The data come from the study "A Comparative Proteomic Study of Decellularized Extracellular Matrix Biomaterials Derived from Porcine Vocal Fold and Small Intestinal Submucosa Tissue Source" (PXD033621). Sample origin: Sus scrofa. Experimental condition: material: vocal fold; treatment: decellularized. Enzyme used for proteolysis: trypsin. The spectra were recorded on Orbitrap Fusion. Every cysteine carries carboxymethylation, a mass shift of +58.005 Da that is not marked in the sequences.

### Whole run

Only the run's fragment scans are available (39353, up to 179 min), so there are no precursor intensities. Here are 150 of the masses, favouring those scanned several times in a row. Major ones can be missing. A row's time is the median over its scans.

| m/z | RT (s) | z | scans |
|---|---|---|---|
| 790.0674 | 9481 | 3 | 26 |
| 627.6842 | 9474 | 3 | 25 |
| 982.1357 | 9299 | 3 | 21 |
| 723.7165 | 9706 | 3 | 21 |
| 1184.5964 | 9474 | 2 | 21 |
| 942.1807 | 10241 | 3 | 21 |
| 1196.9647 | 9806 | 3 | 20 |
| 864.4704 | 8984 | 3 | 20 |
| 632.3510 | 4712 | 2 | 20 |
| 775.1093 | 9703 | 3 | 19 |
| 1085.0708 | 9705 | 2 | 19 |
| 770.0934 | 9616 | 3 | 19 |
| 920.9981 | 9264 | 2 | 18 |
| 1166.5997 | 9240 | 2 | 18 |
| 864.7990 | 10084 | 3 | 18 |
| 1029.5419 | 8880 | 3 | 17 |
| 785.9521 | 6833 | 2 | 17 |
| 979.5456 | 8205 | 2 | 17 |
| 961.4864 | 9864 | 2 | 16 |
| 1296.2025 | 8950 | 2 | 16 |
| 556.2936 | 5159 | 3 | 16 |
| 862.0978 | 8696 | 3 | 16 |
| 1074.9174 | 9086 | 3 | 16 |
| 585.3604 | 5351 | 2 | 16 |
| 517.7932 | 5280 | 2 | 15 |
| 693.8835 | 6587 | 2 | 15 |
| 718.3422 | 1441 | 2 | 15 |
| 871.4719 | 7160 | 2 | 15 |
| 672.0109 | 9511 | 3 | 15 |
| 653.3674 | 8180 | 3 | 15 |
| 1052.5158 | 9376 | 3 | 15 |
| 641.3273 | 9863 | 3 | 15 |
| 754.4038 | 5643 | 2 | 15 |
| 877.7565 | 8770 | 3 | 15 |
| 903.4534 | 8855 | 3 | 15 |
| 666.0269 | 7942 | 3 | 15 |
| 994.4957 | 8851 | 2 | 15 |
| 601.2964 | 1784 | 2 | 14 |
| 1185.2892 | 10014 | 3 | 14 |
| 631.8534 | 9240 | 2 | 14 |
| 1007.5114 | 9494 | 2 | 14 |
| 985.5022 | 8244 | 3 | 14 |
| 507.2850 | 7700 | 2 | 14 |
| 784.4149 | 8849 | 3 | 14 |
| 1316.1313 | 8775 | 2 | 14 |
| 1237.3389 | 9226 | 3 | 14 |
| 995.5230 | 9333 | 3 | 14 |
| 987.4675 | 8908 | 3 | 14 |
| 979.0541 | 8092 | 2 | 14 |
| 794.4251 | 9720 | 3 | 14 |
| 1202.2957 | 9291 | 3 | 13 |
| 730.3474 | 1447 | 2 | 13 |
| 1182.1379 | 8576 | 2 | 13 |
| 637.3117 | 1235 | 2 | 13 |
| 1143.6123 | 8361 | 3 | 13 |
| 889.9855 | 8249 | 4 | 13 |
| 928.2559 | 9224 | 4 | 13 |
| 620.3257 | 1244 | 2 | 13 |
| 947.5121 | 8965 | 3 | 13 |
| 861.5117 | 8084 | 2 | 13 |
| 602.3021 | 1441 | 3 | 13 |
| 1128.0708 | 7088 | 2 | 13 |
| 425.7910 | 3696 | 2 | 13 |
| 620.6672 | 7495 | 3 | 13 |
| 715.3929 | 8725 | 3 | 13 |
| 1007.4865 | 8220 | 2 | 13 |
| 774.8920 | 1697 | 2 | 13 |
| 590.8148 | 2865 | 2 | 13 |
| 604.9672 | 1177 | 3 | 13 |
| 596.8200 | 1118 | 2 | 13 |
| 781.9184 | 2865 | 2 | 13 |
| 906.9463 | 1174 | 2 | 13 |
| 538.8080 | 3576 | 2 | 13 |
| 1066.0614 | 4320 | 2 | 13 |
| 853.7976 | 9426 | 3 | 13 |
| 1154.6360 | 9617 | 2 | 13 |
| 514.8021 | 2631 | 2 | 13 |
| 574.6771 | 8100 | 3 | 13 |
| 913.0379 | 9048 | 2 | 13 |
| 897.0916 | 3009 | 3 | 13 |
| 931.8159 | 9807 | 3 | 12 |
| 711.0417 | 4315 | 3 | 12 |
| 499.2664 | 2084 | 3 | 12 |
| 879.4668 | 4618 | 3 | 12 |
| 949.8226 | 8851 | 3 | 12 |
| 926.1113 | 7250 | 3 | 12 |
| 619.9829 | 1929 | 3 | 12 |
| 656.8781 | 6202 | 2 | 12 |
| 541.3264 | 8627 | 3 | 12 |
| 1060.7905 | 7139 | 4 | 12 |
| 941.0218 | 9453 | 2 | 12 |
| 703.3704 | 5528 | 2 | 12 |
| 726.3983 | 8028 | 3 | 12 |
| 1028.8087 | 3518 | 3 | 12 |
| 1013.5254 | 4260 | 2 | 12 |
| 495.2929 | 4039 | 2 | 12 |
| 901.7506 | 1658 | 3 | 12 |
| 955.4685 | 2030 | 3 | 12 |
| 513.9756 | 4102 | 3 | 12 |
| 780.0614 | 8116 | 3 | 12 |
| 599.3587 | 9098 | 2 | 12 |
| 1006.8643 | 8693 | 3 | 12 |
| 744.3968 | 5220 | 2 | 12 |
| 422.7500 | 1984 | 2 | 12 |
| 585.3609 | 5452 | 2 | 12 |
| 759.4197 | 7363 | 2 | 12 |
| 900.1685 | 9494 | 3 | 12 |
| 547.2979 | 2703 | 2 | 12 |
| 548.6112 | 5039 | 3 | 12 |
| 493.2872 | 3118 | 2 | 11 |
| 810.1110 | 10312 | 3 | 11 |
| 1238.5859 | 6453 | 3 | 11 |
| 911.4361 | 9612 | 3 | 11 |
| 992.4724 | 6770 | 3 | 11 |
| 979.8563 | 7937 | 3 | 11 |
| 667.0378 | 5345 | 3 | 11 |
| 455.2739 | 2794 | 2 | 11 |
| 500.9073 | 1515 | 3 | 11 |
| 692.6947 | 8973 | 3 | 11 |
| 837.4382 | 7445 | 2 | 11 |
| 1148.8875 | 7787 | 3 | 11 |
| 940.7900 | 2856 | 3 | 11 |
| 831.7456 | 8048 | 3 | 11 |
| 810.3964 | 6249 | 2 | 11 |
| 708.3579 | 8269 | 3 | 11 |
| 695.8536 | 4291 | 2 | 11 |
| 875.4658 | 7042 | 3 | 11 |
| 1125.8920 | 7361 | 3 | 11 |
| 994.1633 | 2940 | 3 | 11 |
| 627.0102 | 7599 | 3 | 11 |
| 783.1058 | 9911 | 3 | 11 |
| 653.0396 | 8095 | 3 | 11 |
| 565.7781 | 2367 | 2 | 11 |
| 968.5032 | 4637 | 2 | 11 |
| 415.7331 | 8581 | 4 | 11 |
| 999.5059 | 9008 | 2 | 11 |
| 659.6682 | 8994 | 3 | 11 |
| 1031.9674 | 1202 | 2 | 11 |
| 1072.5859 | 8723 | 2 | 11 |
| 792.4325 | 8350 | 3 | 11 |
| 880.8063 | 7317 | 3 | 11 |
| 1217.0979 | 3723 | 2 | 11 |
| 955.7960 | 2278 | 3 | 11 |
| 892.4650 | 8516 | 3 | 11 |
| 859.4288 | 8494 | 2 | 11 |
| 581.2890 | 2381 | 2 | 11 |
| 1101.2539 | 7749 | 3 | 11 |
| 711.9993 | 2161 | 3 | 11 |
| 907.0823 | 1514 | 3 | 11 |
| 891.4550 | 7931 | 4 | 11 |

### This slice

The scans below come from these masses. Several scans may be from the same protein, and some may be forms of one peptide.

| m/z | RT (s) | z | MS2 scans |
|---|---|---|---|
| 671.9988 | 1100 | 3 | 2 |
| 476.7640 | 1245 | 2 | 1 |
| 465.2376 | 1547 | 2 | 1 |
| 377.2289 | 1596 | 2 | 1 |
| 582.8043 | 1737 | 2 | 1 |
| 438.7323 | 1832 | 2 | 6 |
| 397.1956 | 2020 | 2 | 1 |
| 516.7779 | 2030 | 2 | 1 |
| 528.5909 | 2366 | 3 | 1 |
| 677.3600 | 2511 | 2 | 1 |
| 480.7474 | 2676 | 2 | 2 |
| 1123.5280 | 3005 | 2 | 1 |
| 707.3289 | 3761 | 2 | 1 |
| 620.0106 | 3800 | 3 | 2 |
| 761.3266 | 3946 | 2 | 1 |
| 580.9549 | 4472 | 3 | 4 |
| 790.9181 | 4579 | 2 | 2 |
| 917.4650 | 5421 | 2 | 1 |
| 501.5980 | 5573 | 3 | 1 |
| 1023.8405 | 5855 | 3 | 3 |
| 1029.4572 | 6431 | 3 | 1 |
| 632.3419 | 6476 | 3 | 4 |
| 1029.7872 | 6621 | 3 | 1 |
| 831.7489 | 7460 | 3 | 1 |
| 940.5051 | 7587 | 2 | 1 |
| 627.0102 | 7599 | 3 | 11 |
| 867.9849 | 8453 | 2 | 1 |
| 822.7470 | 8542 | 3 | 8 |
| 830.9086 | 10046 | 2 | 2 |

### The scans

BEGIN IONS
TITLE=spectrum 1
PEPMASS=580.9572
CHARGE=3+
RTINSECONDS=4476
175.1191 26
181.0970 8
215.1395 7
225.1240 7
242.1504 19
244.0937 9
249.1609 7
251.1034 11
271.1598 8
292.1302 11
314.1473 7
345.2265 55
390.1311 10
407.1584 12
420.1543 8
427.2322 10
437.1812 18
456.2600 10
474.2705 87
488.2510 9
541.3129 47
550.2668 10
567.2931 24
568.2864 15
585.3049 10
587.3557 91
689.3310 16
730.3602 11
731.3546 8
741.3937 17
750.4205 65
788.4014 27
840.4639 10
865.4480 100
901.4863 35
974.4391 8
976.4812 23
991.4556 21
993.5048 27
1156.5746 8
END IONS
Peptide call: IQGQGTYQDYLEGLR, 0.99
Source protein: a variant or close relative of Myosin light chain 6B (MYL6, A0A8D1D841)
Marked peaks:
ion	m/z
y1	175.1191
y3	345.2265
y4	474.2705
y5	587.3557
y6	750.4205
y7	865.4480
y8	993.5048
y9	1156.5746
b2	242.1504
b4	427.2322
b6	585.3049
b9	991.4556
y4-H2O	456.2600
y8-NH3	976.4812
y8-H2O^2	488.2510
b2-NH3	225.1240
b6-H2O	567.2931
b7-H2O	730.3602
b9-NH3	974.4391
internal QD	244.0937
internal YQ	292.1302
internal QGQ	314.1473
internal YQD	407.1584

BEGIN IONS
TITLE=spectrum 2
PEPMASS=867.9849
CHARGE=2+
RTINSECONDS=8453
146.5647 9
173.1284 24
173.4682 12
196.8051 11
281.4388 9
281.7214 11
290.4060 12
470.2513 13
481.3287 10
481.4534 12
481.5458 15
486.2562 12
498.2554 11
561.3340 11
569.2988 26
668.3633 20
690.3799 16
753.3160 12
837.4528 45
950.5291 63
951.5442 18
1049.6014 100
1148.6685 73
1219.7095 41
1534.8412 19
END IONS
Peptide call: TVSDLAVVLFETATLR, 0.99
Source protein: Endoplasmin (HSP90B1, Q29092)
Marked peaks:
ion	m/z
y5	561.3340
y6	690.3799
y7	837.4528
y8	950.5291
y9	1049.6014
y10	1148.6685
y11	1219.7095
y14	1534.8412
b5-H2O	498.2554
b6-H2O	569.2988
b7-H2O	668.3633
a2	173.1284

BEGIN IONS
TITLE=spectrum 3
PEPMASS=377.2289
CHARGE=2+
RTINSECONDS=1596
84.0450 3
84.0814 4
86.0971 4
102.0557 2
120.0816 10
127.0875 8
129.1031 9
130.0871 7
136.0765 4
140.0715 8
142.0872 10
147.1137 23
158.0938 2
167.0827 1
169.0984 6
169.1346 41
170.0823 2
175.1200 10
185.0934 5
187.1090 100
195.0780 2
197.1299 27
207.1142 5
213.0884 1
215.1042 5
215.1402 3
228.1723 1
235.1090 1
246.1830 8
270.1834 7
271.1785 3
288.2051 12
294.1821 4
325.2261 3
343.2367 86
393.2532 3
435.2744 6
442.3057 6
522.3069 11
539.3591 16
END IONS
Peptide call: DVPVPVK, 0.99
Source protein: Myosin light chain 6B (MYL6, A0A8D1D841)
Marked peaks:
ion	m/z
y1	147.1137
y2	246.1830
y3	343.2367
y4	442.3057
y5	539.3591
y5^2	270.1834
b2	215.1042
y1-H2O	129.1031
y1-NH3	130.0871
y2-H2O	228.1723
y3-H2O	325.2261
a2	187.1090
internal VP-CO	169.1346
internal VP	197.1299
internal PVP	294.1821
internal VPVP	393.2532
imm(K-NH3)	84.0814

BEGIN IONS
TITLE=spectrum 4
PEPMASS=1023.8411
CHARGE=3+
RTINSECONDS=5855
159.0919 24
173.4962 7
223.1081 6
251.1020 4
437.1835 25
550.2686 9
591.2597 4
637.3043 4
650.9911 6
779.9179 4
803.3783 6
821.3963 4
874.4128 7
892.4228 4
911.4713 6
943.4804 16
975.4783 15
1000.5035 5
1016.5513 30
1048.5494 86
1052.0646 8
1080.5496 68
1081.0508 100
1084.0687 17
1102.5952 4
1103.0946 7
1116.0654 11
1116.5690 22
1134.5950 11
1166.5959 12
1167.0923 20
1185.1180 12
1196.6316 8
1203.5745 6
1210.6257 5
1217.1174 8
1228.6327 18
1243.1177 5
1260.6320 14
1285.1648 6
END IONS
Peptide call: SYWLSTTAPLPM(+15.99)M(+15.99)PVAEEEIRPYISR, 0.90
Source protein: Collagen type IV alpha 2 chain (COL4A2, A0A8D0V5T4)
Marked peaks:
ion	m/z
y13^2	779.9179
y16^2	975.4783
y18^2	1080.5496
y19^2	1116.0654
y20^2	1166.5959
y21^2	1217.1174
y22^2	1260.6320
b2	251.1020
b3	437.1835
b4	550.2686
b5	637.3043
y8-NH3	1016.5513
y16-CH4SO^2	943.4804
y18-CH4SO^2	1048.5494
y19-CH4SO^2	1084.0687
y20-CH4SO^2	1134.5950
y21-CH4SO^2	1185.1180
y22-CH4SO^2	1228.6327
b8-H2O	892.4228
a2	223.1081
imm(W)	159.0919
y18^2+i	1081.0508
y19^2+i	1116.5690
y20^2+i	1167.0923

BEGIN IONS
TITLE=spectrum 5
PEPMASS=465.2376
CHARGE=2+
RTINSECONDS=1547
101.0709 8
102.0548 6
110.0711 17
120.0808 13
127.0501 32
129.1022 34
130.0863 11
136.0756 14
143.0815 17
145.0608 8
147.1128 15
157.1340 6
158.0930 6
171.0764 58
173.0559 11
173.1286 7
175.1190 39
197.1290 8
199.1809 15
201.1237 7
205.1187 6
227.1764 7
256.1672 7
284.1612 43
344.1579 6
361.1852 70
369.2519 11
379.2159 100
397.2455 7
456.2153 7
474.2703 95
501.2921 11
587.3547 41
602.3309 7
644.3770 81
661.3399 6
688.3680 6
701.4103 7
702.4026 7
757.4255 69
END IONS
Peptide call: GDP(+15.99)GLLGER, 0.90
Source protein: Collagen type IV alpha 2 chain (COL4A2, A0A8D0V5T4)
Marked peaks:
ion	m/z
y1	175.1190
y3	361.1852
y4	474.2703
y5	587.3547
y6	644.3770
y7	757.4255
y7^2	379.2159
b2	173.0559
b5	456.2153
y1-NH3	158.0930
y3-NH3	344.1579
a2	145.0608
internal P(+15.99)G-CO	143.0815
internal P(+15.99)G	171.0764
internal LL-CO	199.1809
internal LL	227.1764
internal P(+15.99)GL	284.1612
internal P(+15.99)GLL	397.2455
imm(E)	102.0548

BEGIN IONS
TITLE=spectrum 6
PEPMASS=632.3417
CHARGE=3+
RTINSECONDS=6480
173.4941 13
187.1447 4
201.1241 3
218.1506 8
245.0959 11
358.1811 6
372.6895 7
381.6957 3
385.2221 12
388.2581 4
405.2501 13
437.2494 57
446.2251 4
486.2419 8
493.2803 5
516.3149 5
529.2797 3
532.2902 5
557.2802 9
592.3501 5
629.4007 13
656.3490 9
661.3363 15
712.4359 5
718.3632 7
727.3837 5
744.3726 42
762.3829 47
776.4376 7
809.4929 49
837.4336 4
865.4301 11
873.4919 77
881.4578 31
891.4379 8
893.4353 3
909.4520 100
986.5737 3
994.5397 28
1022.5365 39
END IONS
Peptide call: RIDFETFLPM(+15.99)LQAVAK, 0.99
Source protein: a variant or close relative of Myosin light chain 6B (MYL6, A0A8D1D841)
Marked peaks:
ion	m/z
y2	218.1506
y4	388.2581
y5	516.3149
y6	629.4007
y7	776.4376
y8	873.4919
y8^2	437.2494
y9	986.5737
b3	385.2221
b4	532.2902
b5	661.3363
b6	762.3829
b6^2	381.6957
b7	909.4520
b8	1022.5365
y2-NH3	201.1241
y7-CH4SO	712.4359
y8-CH4SO	809.4929
y8-CH4SO^2	405.2501
b6-H2O	744.3726
b6-H2O^2	372.6895
b7-H2O	891.4379
b7-H2O^2	446.2251
a7	881.4578
a8	994.5397
internal PM(+15.99)	245.0959
internal LPM(+15.99)	358.1811
internal PM(+15.99)LQ	486.2419
internal PM(+15.99)LQA	557.2802
internal PM(+15.99)LQAV	656.3490

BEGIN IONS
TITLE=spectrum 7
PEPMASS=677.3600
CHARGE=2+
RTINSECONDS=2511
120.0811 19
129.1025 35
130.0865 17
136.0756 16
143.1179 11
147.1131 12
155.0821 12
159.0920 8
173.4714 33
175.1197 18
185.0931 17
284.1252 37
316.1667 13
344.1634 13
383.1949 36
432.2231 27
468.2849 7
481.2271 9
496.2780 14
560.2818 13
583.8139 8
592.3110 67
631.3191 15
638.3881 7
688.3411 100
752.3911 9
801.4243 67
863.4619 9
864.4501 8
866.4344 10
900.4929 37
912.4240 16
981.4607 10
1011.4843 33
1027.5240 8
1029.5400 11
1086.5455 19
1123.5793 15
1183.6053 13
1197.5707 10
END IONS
Peptide call: GLPGEVLGAQP(+15.99)GSR, 0.70
Source protein: Collagen type IV alpha 2 chain (COL4A2, A0A8D0V5T4), if the peptide is right
Marked peaks:
ion	m/z
y1	175.1197
y4	432.2231
y5	560.2818
y6	631.3191
y7	688.3411
y8	801.4243
y9	900.4929
y10	1029.5400
y12	1183.6053
y12^2	592.3110
a2	143.1179
internal PG	155.0821
internal PGE	284.1252
internal PGEV	383.1949
internal PGEVL	496.2780

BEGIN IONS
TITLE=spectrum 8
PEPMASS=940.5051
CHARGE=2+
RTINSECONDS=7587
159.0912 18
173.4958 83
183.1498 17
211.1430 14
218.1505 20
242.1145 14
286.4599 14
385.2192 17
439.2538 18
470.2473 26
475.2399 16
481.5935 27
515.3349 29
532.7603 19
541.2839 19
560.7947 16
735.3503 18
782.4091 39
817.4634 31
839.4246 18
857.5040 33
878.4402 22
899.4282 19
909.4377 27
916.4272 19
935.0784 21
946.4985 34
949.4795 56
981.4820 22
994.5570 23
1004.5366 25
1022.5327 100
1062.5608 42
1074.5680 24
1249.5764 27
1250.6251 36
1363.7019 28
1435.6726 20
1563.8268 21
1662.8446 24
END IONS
Peptide call: RIDFETFLPMLQ(+0.98)AVAK, 0.40 or RIDFETFLPMLQAVAK as its M+1 isotope, 0.30
Deamidation and a 13C precursor both add about 1 Da.
Source protein: a variant or close relative of Myosin light chain 6B (MYL6, A0A8D1D841), if the peptide is right
Marked peaks (best match):
ion	m/z
y2	218.1505
b3	385.2192
b7	909.4377
b8	1022.5327
b10	1250.6251
b11	1363.7019
b13^2	782.4091
b14	1662.8446
b8-H2O	1004.5366

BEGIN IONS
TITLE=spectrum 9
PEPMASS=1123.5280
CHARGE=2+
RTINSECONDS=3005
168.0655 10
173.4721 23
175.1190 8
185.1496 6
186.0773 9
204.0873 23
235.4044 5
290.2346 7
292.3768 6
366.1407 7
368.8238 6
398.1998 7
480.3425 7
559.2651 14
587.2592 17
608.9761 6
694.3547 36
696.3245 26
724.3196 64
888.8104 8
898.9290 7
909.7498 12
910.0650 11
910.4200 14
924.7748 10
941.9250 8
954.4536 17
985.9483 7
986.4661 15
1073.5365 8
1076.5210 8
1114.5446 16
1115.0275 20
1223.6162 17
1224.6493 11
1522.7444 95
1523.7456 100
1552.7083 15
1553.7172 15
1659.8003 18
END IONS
Peptide call: FQSSHHPSDITSLDQYVER, 0.90
Source protein: Endoplasmin (HSP90B1, Q29092)
Marked peaks:
ion	m/z
y1	175.1190
y5	694.3547
y10	1223.6162
y13	1522.7444
y14	1659.8003
y15^2	898.9290
b5	587.2592
b6	724.3196
b14	1552.7083
a5	559.2651
a6	696.3245
prec-NH3^2	1115.0275
y13+i	1523.7456
b14+i	1553.7172

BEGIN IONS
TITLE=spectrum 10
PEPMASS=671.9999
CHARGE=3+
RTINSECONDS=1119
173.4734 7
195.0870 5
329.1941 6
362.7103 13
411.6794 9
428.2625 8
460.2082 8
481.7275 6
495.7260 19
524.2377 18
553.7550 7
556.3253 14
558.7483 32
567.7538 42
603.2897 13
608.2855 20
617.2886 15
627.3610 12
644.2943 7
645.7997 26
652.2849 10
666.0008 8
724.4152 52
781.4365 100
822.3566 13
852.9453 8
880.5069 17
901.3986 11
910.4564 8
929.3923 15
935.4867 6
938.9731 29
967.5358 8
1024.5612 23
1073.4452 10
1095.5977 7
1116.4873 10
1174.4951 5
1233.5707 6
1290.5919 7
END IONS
Peptide call: GYRADGGNAQKDGPARPQR, 0.75
Source protein: RRM domain-containing protein (A0A8D1KCJ5), if the peptide is right
Marked peaks:
ion	m/z
y4	556.3253
y5	627.3610
y6	724.4152
y6^2	362.7103
y7	781.4365
y9	1024.5612
b10^2	495.7260
b12	1233.5707
b12^2	617.2886
b13	1290.5919
b13^2	645.7997
b12-H2O^2	608.2855
prec-H2O^3	666.0008

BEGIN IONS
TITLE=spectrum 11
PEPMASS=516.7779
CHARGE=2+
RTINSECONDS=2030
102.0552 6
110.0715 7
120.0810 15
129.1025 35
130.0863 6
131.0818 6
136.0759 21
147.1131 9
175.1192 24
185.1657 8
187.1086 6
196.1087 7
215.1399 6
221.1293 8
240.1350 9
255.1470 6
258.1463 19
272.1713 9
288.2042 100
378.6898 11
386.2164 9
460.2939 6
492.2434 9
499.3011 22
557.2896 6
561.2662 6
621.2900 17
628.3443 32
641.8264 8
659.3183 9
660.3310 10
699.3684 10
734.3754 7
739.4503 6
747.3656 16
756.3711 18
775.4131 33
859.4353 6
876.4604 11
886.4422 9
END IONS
Peptide call: (+27.99)-KTFEINPR, 0.60 or K(+27.99)TFEINPR, 0.15 or KT(+27.99)FEINPR, 0.10
Same sequence; the site is what is uncertain.
Source protein: Endoplasmin (HSP90B1, Q29092)
Marked peaks (best match):
ion	m/z
y1	175.1192
y2	272.1713
y3	386.2164
y4	499.3011
y5	628.3443
y6	775.4131
y7	876.4604
b2	258.1463
y2-NH3	255.1470
y7-NH3	859.4353
b2-H2O	240.1350
a1	129.1025
imm(E)	102.0552
imm(F)	120.0810

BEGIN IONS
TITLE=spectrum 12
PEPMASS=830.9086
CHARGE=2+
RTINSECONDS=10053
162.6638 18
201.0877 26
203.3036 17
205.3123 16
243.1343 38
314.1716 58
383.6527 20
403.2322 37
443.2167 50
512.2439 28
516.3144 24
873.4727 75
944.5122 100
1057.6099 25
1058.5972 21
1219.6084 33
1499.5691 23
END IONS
Peptide call: (+27.99)-TIAECLADELINAAK, 0.85
Source protein: Small ribosomal subunit protein uS7 (A0A8D1I5A1)
Marked peaks:
ion	m/z
y4	403.2322
y5	516.3144
y8	873.4727
y9	944.5122
y10	1057.6099
b2	243.1343
b3	314.1716
b4	443.2167
internal AE	201.0877

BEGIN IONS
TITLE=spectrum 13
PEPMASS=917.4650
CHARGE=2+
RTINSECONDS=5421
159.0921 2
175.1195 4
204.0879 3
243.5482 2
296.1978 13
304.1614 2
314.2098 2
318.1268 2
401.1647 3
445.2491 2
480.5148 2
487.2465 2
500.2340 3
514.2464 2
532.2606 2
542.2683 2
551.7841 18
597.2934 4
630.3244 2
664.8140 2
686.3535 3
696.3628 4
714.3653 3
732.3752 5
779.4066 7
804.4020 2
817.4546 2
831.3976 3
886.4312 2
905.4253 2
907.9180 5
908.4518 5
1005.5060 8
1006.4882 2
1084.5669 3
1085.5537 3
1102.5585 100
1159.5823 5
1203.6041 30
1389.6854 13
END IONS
Peptide call: VTIMWTPPESPVTGYR, 0.99
Source protein: Fibronectin (A0A8D1YVG8)
Marked peaks:
ion	m/z
y1	175.1195
y7	779.4066
y8	908.4518
y9	1005.5060
y10	1102.5585
y10^2	551.7841
y11	1203.6041
y12	1389.6854
b3	314.2098
b4	445.2491
b6	732.3752
b3-H2O	296.1978
b6-H2O	714.3653
internal MW	318.1268
internal TIMW	532.2606
imm(W)	159.0921

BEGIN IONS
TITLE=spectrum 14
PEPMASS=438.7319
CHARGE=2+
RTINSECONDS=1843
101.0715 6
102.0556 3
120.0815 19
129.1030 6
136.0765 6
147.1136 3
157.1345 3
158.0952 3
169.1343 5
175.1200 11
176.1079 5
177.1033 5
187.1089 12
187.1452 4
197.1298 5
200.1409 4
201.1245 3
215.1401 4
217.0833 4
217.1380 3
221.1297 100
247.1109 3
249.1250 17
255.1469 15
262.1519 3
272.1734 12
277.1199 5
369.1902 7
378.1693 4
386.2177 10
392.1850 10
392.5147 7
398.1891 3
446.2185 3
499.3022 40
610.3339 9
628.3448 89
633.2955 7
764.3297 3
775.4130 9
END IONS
Peptide call: TFEINPR, 0.99
Source protein: Endoplasmin (HSP90B1, Q29092)
Marked peaks:
ion	m/z
y1	175.1200
y2	272.1734
y3	386.2177
y4	499.3022
y5	628.3448
y6	775.4130
b2	249.1250
b3	378.1693
y1-NH3	158.0952
y2-NH3	255.1469
y3-NH3	369.1902
y5-H2O	610.3339
a2	221.1297
internal FE	277.1199
imm(E)	102.0556
imm(F)	120.0815

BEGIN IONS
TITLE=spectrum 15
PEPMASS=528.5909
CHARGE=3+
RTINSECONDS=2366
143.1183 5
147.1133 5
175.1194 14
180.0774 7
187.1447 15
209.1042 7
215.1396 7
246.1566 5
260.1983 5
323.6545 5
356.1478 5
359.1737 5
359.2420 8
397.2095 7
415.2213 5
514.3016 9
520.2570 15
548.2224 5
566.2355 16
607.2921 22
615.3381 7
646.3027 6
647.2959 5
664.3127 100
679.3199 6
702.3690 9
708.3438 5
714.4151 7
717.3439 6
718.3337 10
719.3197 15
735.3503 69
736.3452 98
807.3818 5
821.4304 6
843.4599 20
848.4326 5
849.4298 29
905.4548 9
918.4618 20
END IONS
Peptide call: AHNQDLGLAGSCLAR, 0.99
Source protein: Collagen type IV alpha 2 chain (COL4A2, A0A8D0V5T4)
Marked peaks:
ion	m/z
y1	175.1194
y2	246.1566
y3	359.2420
y4	520.2570
y5	607.2921
y6	664.3127
y7	735.3503
y8	848.4326
y9	905.4548
b2	209.1042
b5	566.2355
b6	679.3199
b7	736.3452
b8	849.4298
y6-H2O	646.3027
y6-H2O^2	323.6545
y7-H2O	717.3439
y7-H2O^2	359.1737
b5-H2O	548.2224
b7-H2O	718.3337
b7-NH3	719.3197
a7	708.3438
a8	821.4304

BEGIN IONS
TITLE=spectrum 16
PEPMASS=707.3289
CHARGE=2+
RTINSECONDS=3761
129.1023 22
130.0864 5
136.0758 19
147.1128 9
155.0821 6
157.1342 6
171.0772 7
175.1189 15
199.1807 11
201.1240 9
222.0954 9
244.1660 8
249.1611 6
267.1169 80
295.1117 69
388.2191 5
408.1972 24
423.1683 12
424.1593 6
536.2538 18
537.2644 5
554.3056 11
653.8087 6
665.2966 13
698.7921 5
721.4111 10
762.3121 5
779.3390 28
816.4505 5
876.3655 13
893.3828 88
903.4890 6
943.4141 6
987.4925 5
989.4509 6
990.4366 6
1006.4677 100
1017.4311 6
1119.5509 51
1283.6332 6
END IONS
Peptide call: MYIINNEICSR, 0.99
Source protein: Microfibril associated protein 5 (MFAP5, A0A8D0WIR8)
Marked peaks:
ion	m/z
y1	175.1189
y3	423.1683
y4	536.2538
y5	665.2966
y6	779.3390
y7	893.3828
y8	1006.4677
y9	1119.5509
b2	295.1117
b3	408.1972
y6-NH3	762.3121
a2	267.1169
imm(Y)	136.0758

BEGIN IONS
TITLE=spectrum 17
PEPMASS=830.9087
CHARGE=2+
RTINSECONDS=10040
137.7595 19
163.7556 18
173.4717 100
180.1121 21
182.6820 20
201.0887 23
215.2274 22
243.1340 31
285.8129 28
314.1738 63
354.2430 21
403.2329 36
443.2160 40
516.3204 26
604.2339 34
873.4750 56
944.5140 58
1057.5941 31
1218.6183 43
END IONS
The same precursor as scan 12 and at about the same time. Shared peaks include scan 12's b2, b3, b4, y4, y5, y8, y9 and y10.
Peptide call: (+27.99)-TIAECLADELINAAK, 0.85
Source protein: Small ribosomal subunit protein uS7 (A0A8D1I5A1)
Marked peaks:
ion	m/z
y4	403.2329
y5	516.3204
y8	873.4750
y9	944.5140
y10	1057.5941
y11	1218.6183
b2	243.1340
b3	314.1738
b4	443.2160
b5	604.2339
internal AE	201.0887

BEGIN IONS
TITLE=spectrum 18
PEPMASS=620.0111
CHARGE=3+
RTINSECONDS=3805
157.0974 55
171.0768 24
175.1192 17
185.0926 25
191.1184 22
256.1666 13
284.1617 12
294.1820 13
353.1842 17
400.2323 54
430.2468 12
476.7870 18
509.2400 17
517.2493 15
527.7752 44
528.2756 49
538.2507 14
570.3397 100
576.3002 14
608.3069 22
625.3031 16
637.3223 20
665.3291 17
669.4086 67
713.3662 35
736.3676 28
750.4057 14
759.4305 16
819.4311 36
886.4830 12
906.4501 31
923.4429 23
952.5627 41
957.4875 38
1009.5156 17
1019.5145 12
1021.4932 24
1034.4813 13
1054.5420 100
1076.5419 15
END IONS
Peptide call: GLP(+15.99)GPP(+15.99)GAVGAP(+15.99)GIVGIPQR, 0.70
Source protein: Collagen type IV alpha 2 chain (COL4A2, A0A8D0V5T4), if the peptide is right
Marked peaks:
ion	m/z
y1	175.1192
y3	400.2323
y5	570.3397
y6	669.4086
y9	952.5627
y9^2	476.7870
y16^2	759.4305
b3	284.1617
b7	608.3069
b12	1019.5145
b13	1076.5419
a3	256.1666
internal P(+15.99)GPP(+15.99)GA	509.2400

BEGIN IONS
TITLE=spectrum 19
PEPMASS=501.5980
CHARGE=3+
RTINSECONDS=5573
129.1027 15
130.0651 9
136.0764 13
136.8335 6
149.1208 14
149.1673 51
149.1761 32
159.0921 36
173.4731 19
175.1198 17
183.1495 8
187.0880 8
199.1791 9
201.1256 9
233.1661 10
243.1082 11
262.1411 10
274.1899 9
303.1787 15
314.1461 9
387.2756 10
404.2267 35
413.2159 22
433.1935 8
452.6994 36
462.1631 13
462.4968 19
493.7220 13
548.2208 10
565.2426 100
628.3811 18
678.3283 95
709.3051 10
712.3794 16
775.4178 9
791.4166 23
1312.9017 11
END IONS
Peptide call: VNQAIWLLCTGAR, 0.99
Source protein: Small ribosomal subunit protein uS7 (A0A8D1I5A1)
Marked peaks:
ion	m/z
y1	175.1198
y3	303.1787
y4	404.2267
y5	565.2426
y6	678.3283
y7	791.4166
b4	413.2159
b6	712.3794
y5-NH3	548.2208
internal NQ	243.1082
internal NQA	314.1461
imm(W)	159.0921

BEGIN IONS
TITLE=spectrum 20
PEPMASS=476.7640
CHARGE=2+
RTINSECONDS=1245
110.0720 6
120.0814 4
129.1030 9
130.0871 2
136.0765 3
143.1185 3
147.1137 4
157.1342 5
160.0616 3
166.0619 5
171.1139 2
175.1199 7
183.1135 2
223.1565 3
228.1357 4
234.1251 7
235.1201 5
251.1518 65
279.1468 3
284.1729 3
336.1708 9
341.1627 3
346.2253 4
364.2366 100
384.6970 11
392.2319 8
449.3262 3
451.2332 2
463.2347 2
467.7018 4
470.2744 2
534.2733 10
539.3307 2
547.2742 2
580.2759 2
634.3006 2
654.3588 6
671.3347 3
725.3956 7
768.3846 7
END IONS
Peptide call: LGGADAVPPR, 0.90
Source protein: Ribosomal protein S6 kinase (RPS6KA2, A0A287BA67)
Marked peaks:
ion	m/z
y1	175.1199
y5	539.3307
y6	654.3588
y7	725.3956
b2	171.1139
b3	228.1357
a2	143.1185

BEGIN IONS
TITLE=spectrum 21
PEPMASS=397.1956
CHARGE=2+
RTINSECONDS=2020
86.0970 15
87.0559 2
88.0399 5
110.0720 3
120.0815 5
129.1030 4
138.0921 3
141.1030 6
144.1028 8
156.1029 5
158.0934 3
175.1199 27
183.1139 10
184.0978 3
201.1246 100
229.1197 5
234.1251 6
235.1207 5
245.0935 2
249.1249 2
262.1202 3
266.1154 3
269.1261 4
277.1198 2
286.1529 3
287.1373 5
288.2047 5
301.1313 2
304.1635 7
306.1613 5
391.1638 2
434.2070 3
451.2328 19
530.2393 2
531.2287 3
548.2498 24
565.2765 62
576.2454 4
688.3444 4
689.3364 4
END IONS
Peptide call: GGDLFT(+27.99)R, 0.90
Source protein: Ribosomal protein S6 kinase (RPS6KA2, A0A287BA67)
Marked peaks:
ion	m/z
y1	175.1199
y2	304.1635
y3	451.2328
y1-NH3	158.0934
y2-H2O	286.1529
y2-NH3	287.1373
y3-NH3	434.2070
a2	87.0559
imm(L/I)	86.0970
imm(D)	88.0399
imm(F)	120.0815

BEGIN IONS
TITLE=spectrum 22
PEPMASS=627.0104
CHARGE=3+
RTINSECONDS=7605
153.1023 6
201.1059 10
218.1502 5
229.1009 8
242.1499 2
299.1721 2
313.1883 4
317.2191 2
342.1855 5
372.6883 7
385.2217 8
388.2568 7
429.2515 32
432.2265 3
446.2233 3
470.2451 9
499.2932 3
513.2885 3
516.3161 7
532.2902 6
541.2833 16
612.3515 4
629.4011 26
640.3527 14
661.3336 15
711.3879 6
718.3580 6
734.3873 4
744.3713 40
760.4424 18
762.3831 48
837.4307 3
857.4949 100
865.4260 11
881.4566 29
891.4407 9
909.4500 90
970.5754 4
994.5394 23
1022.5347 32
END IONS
Against scan 6, the neutral mass is about 15.99 Da lighter. Recurring here: scan 6's b5, b6, b7, b8, y2, y4, y5 and y6. Shifted by that mass, divided by the ion's charge: scan 6's y7 to 760.4424, y8 to 857.4949, y8^2 to 429.2515, y9 to 970.5754.
Peptide call: RIDFETFLPMLQAVAK, 0.99
Source protein: a variant or close relative of Myosin light chain 6B (MYL6, A0A8D1D841)
Marked peaks:
ion	m/z
y2	218.1502
y3	317.2191
y4	388.2568
y5	516.3161
y6	629.4011
y7	760.4424
y8	857.4949
y8^2	429.2515
y9	970.5754
b3	385.2217
b4	532.2902
b5	661.3336
b6	762.3831
b7	909.4500
b8	1022.5347
y5-NH3	499.2932
b6-H2O	744.3713
b6-H2O^2	372.6883
b7-H2O	891.4407
b7-H2O^2	446.2233
a6	734.3873
a7	881.4566
a8	994.5394
internal PM-CO	201.1059
internal PM	229.1009
internal LQ	242.1499
internal QAV	299.1721
internal LQA	313.1883
internal LPM	342.1855
internal PMLQ	470.2451
internal PMLQA	541.2833
internal PMLQAV	640.3527

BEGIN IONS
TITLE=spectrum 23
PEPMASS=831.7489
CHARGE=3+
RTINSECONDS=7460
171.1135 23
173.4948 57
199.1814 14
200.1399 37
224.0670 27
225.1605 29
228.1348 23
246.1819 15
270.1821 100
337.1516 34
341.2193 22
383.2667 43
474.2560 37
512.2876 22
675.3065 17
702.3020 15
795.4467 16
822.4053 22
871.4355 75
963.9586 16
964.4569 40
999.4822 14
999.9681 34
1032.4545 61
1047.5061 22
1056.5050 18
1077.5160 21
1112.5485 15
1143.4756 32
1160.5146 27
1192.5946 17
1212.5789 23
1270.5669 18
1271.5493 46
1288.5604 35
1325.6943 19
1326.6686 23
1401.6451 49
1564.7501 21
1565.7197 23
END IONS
Peptide call: GLVLIAFSQYLQQCPFDEHVK, 0.90
Source protein: Albumin (ALB, P02769, Bos taurus), a common contaminant
Marked peaks:
ion	m/z
y2	246.1819
y4	512.2876
y7	871.4355
y8	1032.4545
y9	1160.5146
y10	1288.5604
y11	1401.6451
y18^2	1112.5485
b2	171.1135
b3	270.1821
b4	383.2667
y9-NH3	1143.4756
y10-H2O	1270.5669
y10-NH3	1271.5493
y17-NH3^2	1047.5061

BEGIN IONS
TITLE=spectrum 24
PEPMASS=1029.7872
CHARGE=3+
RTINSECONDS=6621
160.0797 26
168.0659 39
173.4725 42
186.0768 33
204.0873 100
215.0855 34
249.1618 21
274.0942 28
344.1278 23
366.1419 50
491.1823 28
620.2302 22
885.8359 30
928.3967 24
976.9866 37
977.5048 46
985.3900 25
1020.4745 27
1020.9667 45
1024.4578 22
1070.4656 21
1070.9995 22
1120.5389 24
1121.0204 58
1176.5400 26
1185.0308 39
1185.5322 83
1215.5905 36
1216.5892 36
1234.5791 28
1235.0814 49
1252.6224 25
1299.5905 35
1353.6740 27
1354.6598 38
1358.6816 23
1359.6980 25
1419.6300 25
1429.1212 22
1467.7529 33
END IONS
Peptide call: MTEEEVETVLAGHEDSN(+0.98)GCINYEAFLK, 0.55
Source protein: a variant or close relative of Myosin light chain 6B (MYL6, A0A8D1D841), if the peptide is right
Marked peaks:
ion	m/z
y10	1215.5905
y16^2	928.3967
y18^2	1020.4745
y20^2	1120.5389
y21^2	1185.0308
y22^2	1234.5791
b4	491.1823
b5	620.2302
y21-NH3^2	1176.5400
y25-NH3^2	1419.6300
b2-H2O	215.0855
b3-H2O	344.1278
y21^2+i	1185.5322
y10+i	1216.5892
y22^2+i	1235.0814

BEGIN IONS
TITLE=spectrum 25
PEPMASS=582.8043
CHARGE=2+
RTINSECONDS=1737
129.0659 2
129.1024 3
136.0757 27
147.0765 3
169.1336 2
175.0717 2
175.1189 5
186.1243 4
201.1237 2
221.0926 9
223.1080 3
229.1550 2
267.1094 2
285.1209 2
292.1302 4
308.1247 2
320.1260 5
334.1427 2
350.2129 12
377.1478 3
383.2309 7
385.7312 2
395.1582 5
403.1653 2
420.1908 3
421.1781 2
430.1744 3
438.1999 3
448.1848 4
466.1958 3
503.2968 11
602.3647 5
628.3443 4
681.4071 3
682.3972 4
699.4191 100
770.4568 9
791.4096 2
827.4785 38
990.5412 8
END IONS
Peptide call: EVLLLMSACK, 0.40
Source protein: Synaptoporin (SYNPR, A0A8D1FE20), if the peptide is right
Marked peaks:
ion	m/z
y2	308.1247
y4	466.1958
b6	699.4191
y1-H2O	129.1024
y4-H2O	448.1848
b6-H2O	681.4071
a2	201.1237

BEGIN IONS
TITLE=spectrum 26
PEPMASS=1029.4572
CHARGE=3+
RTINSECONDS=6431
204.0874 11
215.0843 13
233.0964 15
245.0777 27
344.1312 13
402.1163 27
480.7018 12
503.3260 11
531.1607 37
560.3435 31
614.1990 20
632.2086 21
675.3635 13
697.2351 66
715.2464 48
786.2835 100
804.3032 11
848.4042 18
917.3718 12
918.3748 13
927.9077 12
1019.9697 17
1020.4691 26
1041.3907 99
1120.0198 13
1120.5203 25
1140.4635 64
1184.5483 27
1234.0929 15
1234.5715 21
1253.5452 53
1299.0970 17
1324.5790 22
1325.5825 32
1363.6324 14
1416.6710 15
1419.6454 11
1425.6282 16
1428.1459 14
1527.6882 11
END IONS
Peptide call: MTEEEVETVLAGHEDSNGCINYEAFLK, 0.90
Source protein: a variant or close relative of Myosin light chain 6B (MYL6, A0A8D1D841)
Marked peaks:
ion	m/z
y12	1416.6710
y16^2	927.9077
y18^2	1019.9697
y20^2	1120.0198
y21^2	1184.5483
y22^2	1234.0929
b2	233.0964
b2-H2O	215.0843
b3-H2O	344.1312
y18^2+i	1020.4691
y20^2+i	1120.5203

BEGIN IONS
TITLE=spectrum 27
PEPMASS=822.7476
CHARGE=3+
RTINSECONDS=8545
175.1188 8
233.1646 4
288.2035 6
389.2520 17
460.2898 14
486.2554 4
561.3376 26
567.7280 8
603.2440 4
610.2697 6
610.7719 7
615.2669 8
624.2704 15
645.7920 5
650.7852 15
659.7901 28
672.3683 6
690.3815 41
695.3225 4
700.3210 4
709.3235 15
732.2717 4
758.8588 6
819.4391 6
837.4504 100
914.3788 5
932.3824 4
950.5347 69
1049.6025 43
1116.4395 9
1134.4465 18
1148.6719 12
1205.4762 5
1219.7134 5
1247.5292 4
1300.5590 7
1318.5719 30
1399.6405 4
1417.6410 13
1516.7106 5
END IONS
Against scan 2, the neutral mass is about 731.27 Da heavier. Shared peaks include that scan's y5, y6, y7, y8, y9, y10 and y11.
Peptide call: EDEDDKTVSDLAVVLFETATLR, 0.99
Source protein: Endoplasmin (HSP90B1, Q29092)
Marked peaks:
ion	m/z
y1	175.1188
y2	288.2035
y3	389.2520
y4	460.2898
y5	561.3376
y6	690.3815
y7	837.4504
y8	950.5347
y9	1049.6025
y10	1148.6719
y11	1219.7134
b6	732.2717
b8	932.3824
b10	1134.4465
b10^2	567.7280
b11	1247.5292
b11^2	624.2704
b12	1318.5719
b12^2	659.7901
b13	1417.6410
b13^2	709.3235
b14	1516.7106
b14^2	758.8588
y6-H2O	672.3683
y7-H2O	819.4391
b8-H2O	914.3788
b10-H2O	1116.4395
b11-H2O^2	615.2669
b12-H2O	1300.5590
b12-H2O^2	650.7852
b13-H2O	1399.6405
b13-H2O^2	700.3210

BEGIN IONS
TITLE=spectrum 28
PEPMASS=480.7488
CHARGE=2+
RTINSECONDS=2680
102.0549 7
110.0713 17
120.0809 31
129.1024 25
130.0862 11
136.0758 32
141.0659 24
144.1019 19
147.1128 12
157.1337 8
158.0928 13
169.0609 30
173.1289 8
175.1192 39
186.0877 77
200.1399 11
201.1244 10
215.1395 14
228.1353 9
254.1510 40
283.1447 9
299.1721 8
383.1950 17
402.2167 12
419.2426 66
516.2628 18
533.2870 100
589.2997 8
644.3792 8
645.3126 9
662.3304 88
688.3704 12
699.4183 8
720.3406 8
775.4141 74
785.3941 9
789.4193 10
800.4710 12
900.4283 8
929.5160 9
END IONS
Peptide call: ANLENPFR, 0.99
Source protein: Dihydrolipoamide acetyltransferase component of pyruvate dehydrogenase complex (A0A8D1H897)
Marked peaks:
ion	m/z
y1	175.1192
y3	419.2426
y4	533.2870
y5	662.3304
y6	775.4141
b2	186.0877
b3	299.1721
y3-NH3	402.2167
y4-NH3	516.2628
b2-NH3	169.0609
a2	158.0928
internal NL-CO	200.1399
internal NL	228.1353
imm(E)	102.0549
imm(F)	120.0809

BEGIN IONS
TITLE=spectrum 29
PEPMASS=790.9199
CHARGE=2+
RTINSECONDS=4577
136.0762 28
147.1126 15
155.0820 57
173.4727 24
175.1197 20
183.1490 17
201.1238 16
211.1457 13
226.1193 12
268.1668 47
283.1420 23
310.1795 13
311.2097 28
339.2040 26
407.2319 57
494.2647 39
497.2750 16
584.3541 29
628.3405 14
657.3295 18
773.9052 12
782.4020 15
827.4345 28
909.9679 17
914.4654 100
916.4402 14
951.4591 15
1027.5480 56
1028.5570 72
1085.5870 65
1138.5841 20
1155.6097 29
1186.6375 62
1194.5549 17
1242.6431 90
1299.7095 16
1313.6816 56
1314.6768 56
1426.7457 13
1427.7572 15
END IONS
Peptide call: GPLASQISGLYSPYK, 0.99
Source protein: 5'-nucleotidase (NT5E, A0A8D0X3A8)
Marked peaks:
ion	m/z
y1	147.1126
y2	310.1795
y3	407.2319
y4	494.2647
y5	657.3295
y7	827.4345
y8	914.4654
y9	1027.5480
y10	1155.6097
y11	1242.6431
y12	1313.6816
b2	155.0820
b3	268.1668
b4	339.2040
y10-NH3	1138.5841
a4	311.2097
prec-NH3^2	782.4020
internal PL-CO	183.1490
internal IS	201.1238
internal PL	211.1457
internal PLASQ	497.2750
imm(Y)	136.0762
y9+i	1028.5570
y12+i	1314.6768

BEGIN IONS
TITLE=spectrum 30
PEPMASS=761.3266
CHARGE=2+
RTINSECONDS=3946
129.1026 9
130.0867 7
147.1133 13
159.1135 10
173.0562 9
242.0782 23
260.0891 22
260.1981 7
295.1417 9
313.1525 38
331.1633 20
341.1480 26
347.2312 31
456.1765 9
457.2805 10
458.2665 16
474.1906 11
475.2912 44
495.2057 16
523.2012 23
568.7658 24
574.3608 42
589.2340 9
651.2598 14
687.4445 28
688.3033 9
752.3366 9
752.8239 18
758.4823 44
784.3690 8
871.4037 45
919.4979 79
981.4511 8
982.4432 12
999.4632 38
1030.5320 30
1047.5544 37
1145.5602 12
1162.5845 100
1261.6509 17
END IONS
Peptide call: (-17.03)-QCIHQSCFTSLR, 0.90
Source protein: Microfibril associated protein 5 (MFAP5, A0A8D0WIR8)
Marked peaks:
ion	m/z
y6	784.3690
y7	871.4037
y8	999.4632
y9^2	568.7658
b4	523.2012
b5	651.2598
y8-H2O	981.4511
y8-NH3	982.4432
a4	495.2057
prec-NH3^2	752.8239
Probably co-isolated: GDSVDQCALVQSIK/2 at m/z 760.87, with y1 147.1133, b2 173.0562, b3 260.0891, y2 260.1981, y3 347.2312, y4 475.2912, y5 574.3608, y6 687.4445, y7 758.4823, y8 919.4979, y9 1047.5544, y10 1162.5845, y11 1261.6509

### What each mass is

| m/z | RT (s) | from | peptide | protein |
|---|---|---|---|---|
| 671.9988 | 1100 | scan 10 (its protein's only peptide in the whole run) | GYRADGGNAQKDGPARPQR (uncertain) | RRM domain-containing protein (A0A8D1KCJ5), if the peptide is right (rests on one peptide) |
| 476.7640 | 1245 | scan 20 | LGGADAVPPR | RPS6KA2 |
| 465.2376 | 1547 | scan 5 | GDP(+15.99)GLLGER | COL4A2 |
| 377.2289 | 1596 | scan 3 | DVPVPVK | MYL6 |
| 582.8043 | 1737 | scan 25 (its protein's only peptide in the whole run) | EVLLLMSACK (only a guess) | SYNPR, if the peptide is right (rests on one peptide) |
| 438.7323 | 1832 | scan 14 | TFEINPR | HSP90B1 |
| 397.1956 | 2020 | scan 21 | GGDLFT(+27.99)R | RPS6KA2 |
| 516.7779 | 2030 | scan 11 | (+27.99)-KTFEINPR (site uncertain) | HSP90B1 |
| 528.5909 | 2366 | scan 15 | AHNQDLGLAGSCLAR | COL4A2 |
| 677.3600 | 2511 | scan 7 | GLPGEVLGAQP(+15.99)GSR (uncertain) | COL4A2, if the peptide is right |
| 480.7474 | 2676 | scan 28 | ANLENPFR | Dihydrolipoamide acetyltransferase component of pyruvate dehydrogenase complex (A0A8D1H897) |
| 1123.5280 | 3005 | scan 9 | FQSSHHPSDITSLDQYVER | HSP90B1 |
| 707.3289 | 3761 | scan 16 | MYIINNEICSR | MFAP5 |
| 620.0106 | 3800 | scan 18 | GLP(+15.99)GPP(+15.99)GAVGAP(+15.99)GIVGIPQR (uncertain) | COL4A2, if the peptide is right |
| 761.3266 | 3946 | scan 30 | (-17.03)-QCIHQSCFTSLR | MFAP5 |
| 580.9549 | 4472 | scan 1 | IQGQGTYQDYLEGLR | a variant or close relative of MYL6 |
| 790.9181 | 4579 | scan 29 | GPLASQISGLYSPYK | NT5E |
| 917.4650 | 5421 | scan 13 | VTIMWTPPESPVTGYR | Fibronectin (A0A8D1YVG8) |
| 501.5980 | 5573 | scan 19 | VNQAIWLLCTGAR | Small ribosomal subunit protein uS7 (A0A8D1I5A1) |
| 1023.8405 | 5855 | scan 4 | SYWLSTTAPLPM(+15.99)M(+15.99)PVAEEEIRPYISR | COL4A2 |
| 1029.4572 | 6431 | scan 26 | MTEEEVETVLAGHEDSNGCINYEAFLK | a variant or close relative of MYL6 |
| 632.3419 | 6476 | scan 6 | RIDFETFLPM(+15.99)LQAVAK | a variant or close relative of MYL6 |
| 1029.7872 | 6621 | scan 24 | MTEEEVETVLAGHEDSN(+0.98)GCINYEAFLK (uncertain) | a variant or close relative of MYL6, if the peptide is right |
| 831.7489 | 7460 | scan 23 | GLVLIAFSQYLQQCPFDEHVK | ALB of Bos taurus, a contaminant |
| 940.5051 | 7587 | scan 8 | RIDFETFLPMLQ(+0.98)AVAK (only a guess) | a variant or close relative of MYL6, if the peptide is right |
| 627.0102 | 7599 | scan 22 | RIDFETFLPMLQAVAK | a variant or close relative of MYL6 |
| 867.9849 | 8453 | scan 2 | TVSDLAVVLFETATLR | HSP90B1 |
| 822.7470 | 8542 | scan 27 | EDEDDKTVSDLAVVLFETATLR | HSP90B1 |
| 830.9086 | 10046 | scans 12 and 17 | (+27.99)-TIAECLADELINAAK | Small ribosomal subunit protein uS7 (A0A8D1I5A1) |

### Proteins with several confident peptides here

- Scans 1, 3, 6, 22 and 26: 4 peptides of Myosin light chain 6B (MYL6, A0A8D1D841) or of its close relatives. Scans 8 and 24 may belong here too.
- Scans 2, 9, 11, 14 and 27: 5 peptides of Endoplasmin (HSP90B1, Q29092). These scans cover residues 512-530, 683-690 and 703-724 of its 804 residues.
- Scans 4, 5 and 15: 3 peptides of Collagen type IV alpha 2 chain (COL4A2, A0A8D0V5T4). These scans cover residues 1043-1051, 1679-1693 and 1717-1742 of its 1865 residues. Scans 7 and 18 may belong here too.
- Scans 12, 17 and 19: 2 peptides of Small ribosomal subunit protein uS7 (A0A8D1I5A1). These scans cover residues 147-159 and 168-182 of its 204 residues.
- Scans 16 and 30: 2 peptides of Microfibril associated protein 5 (MFAP5, A0A8D0WIR8). These scans cover residues 166-177 and 179-189 of its 236 residues.
- Scans 20 and 21: 2 peptides of Ribosomal protein S6 kinase (RPS6KA2, A0A287BA67). These scans cover residues 184-190 and 343-352 of its 736 residues.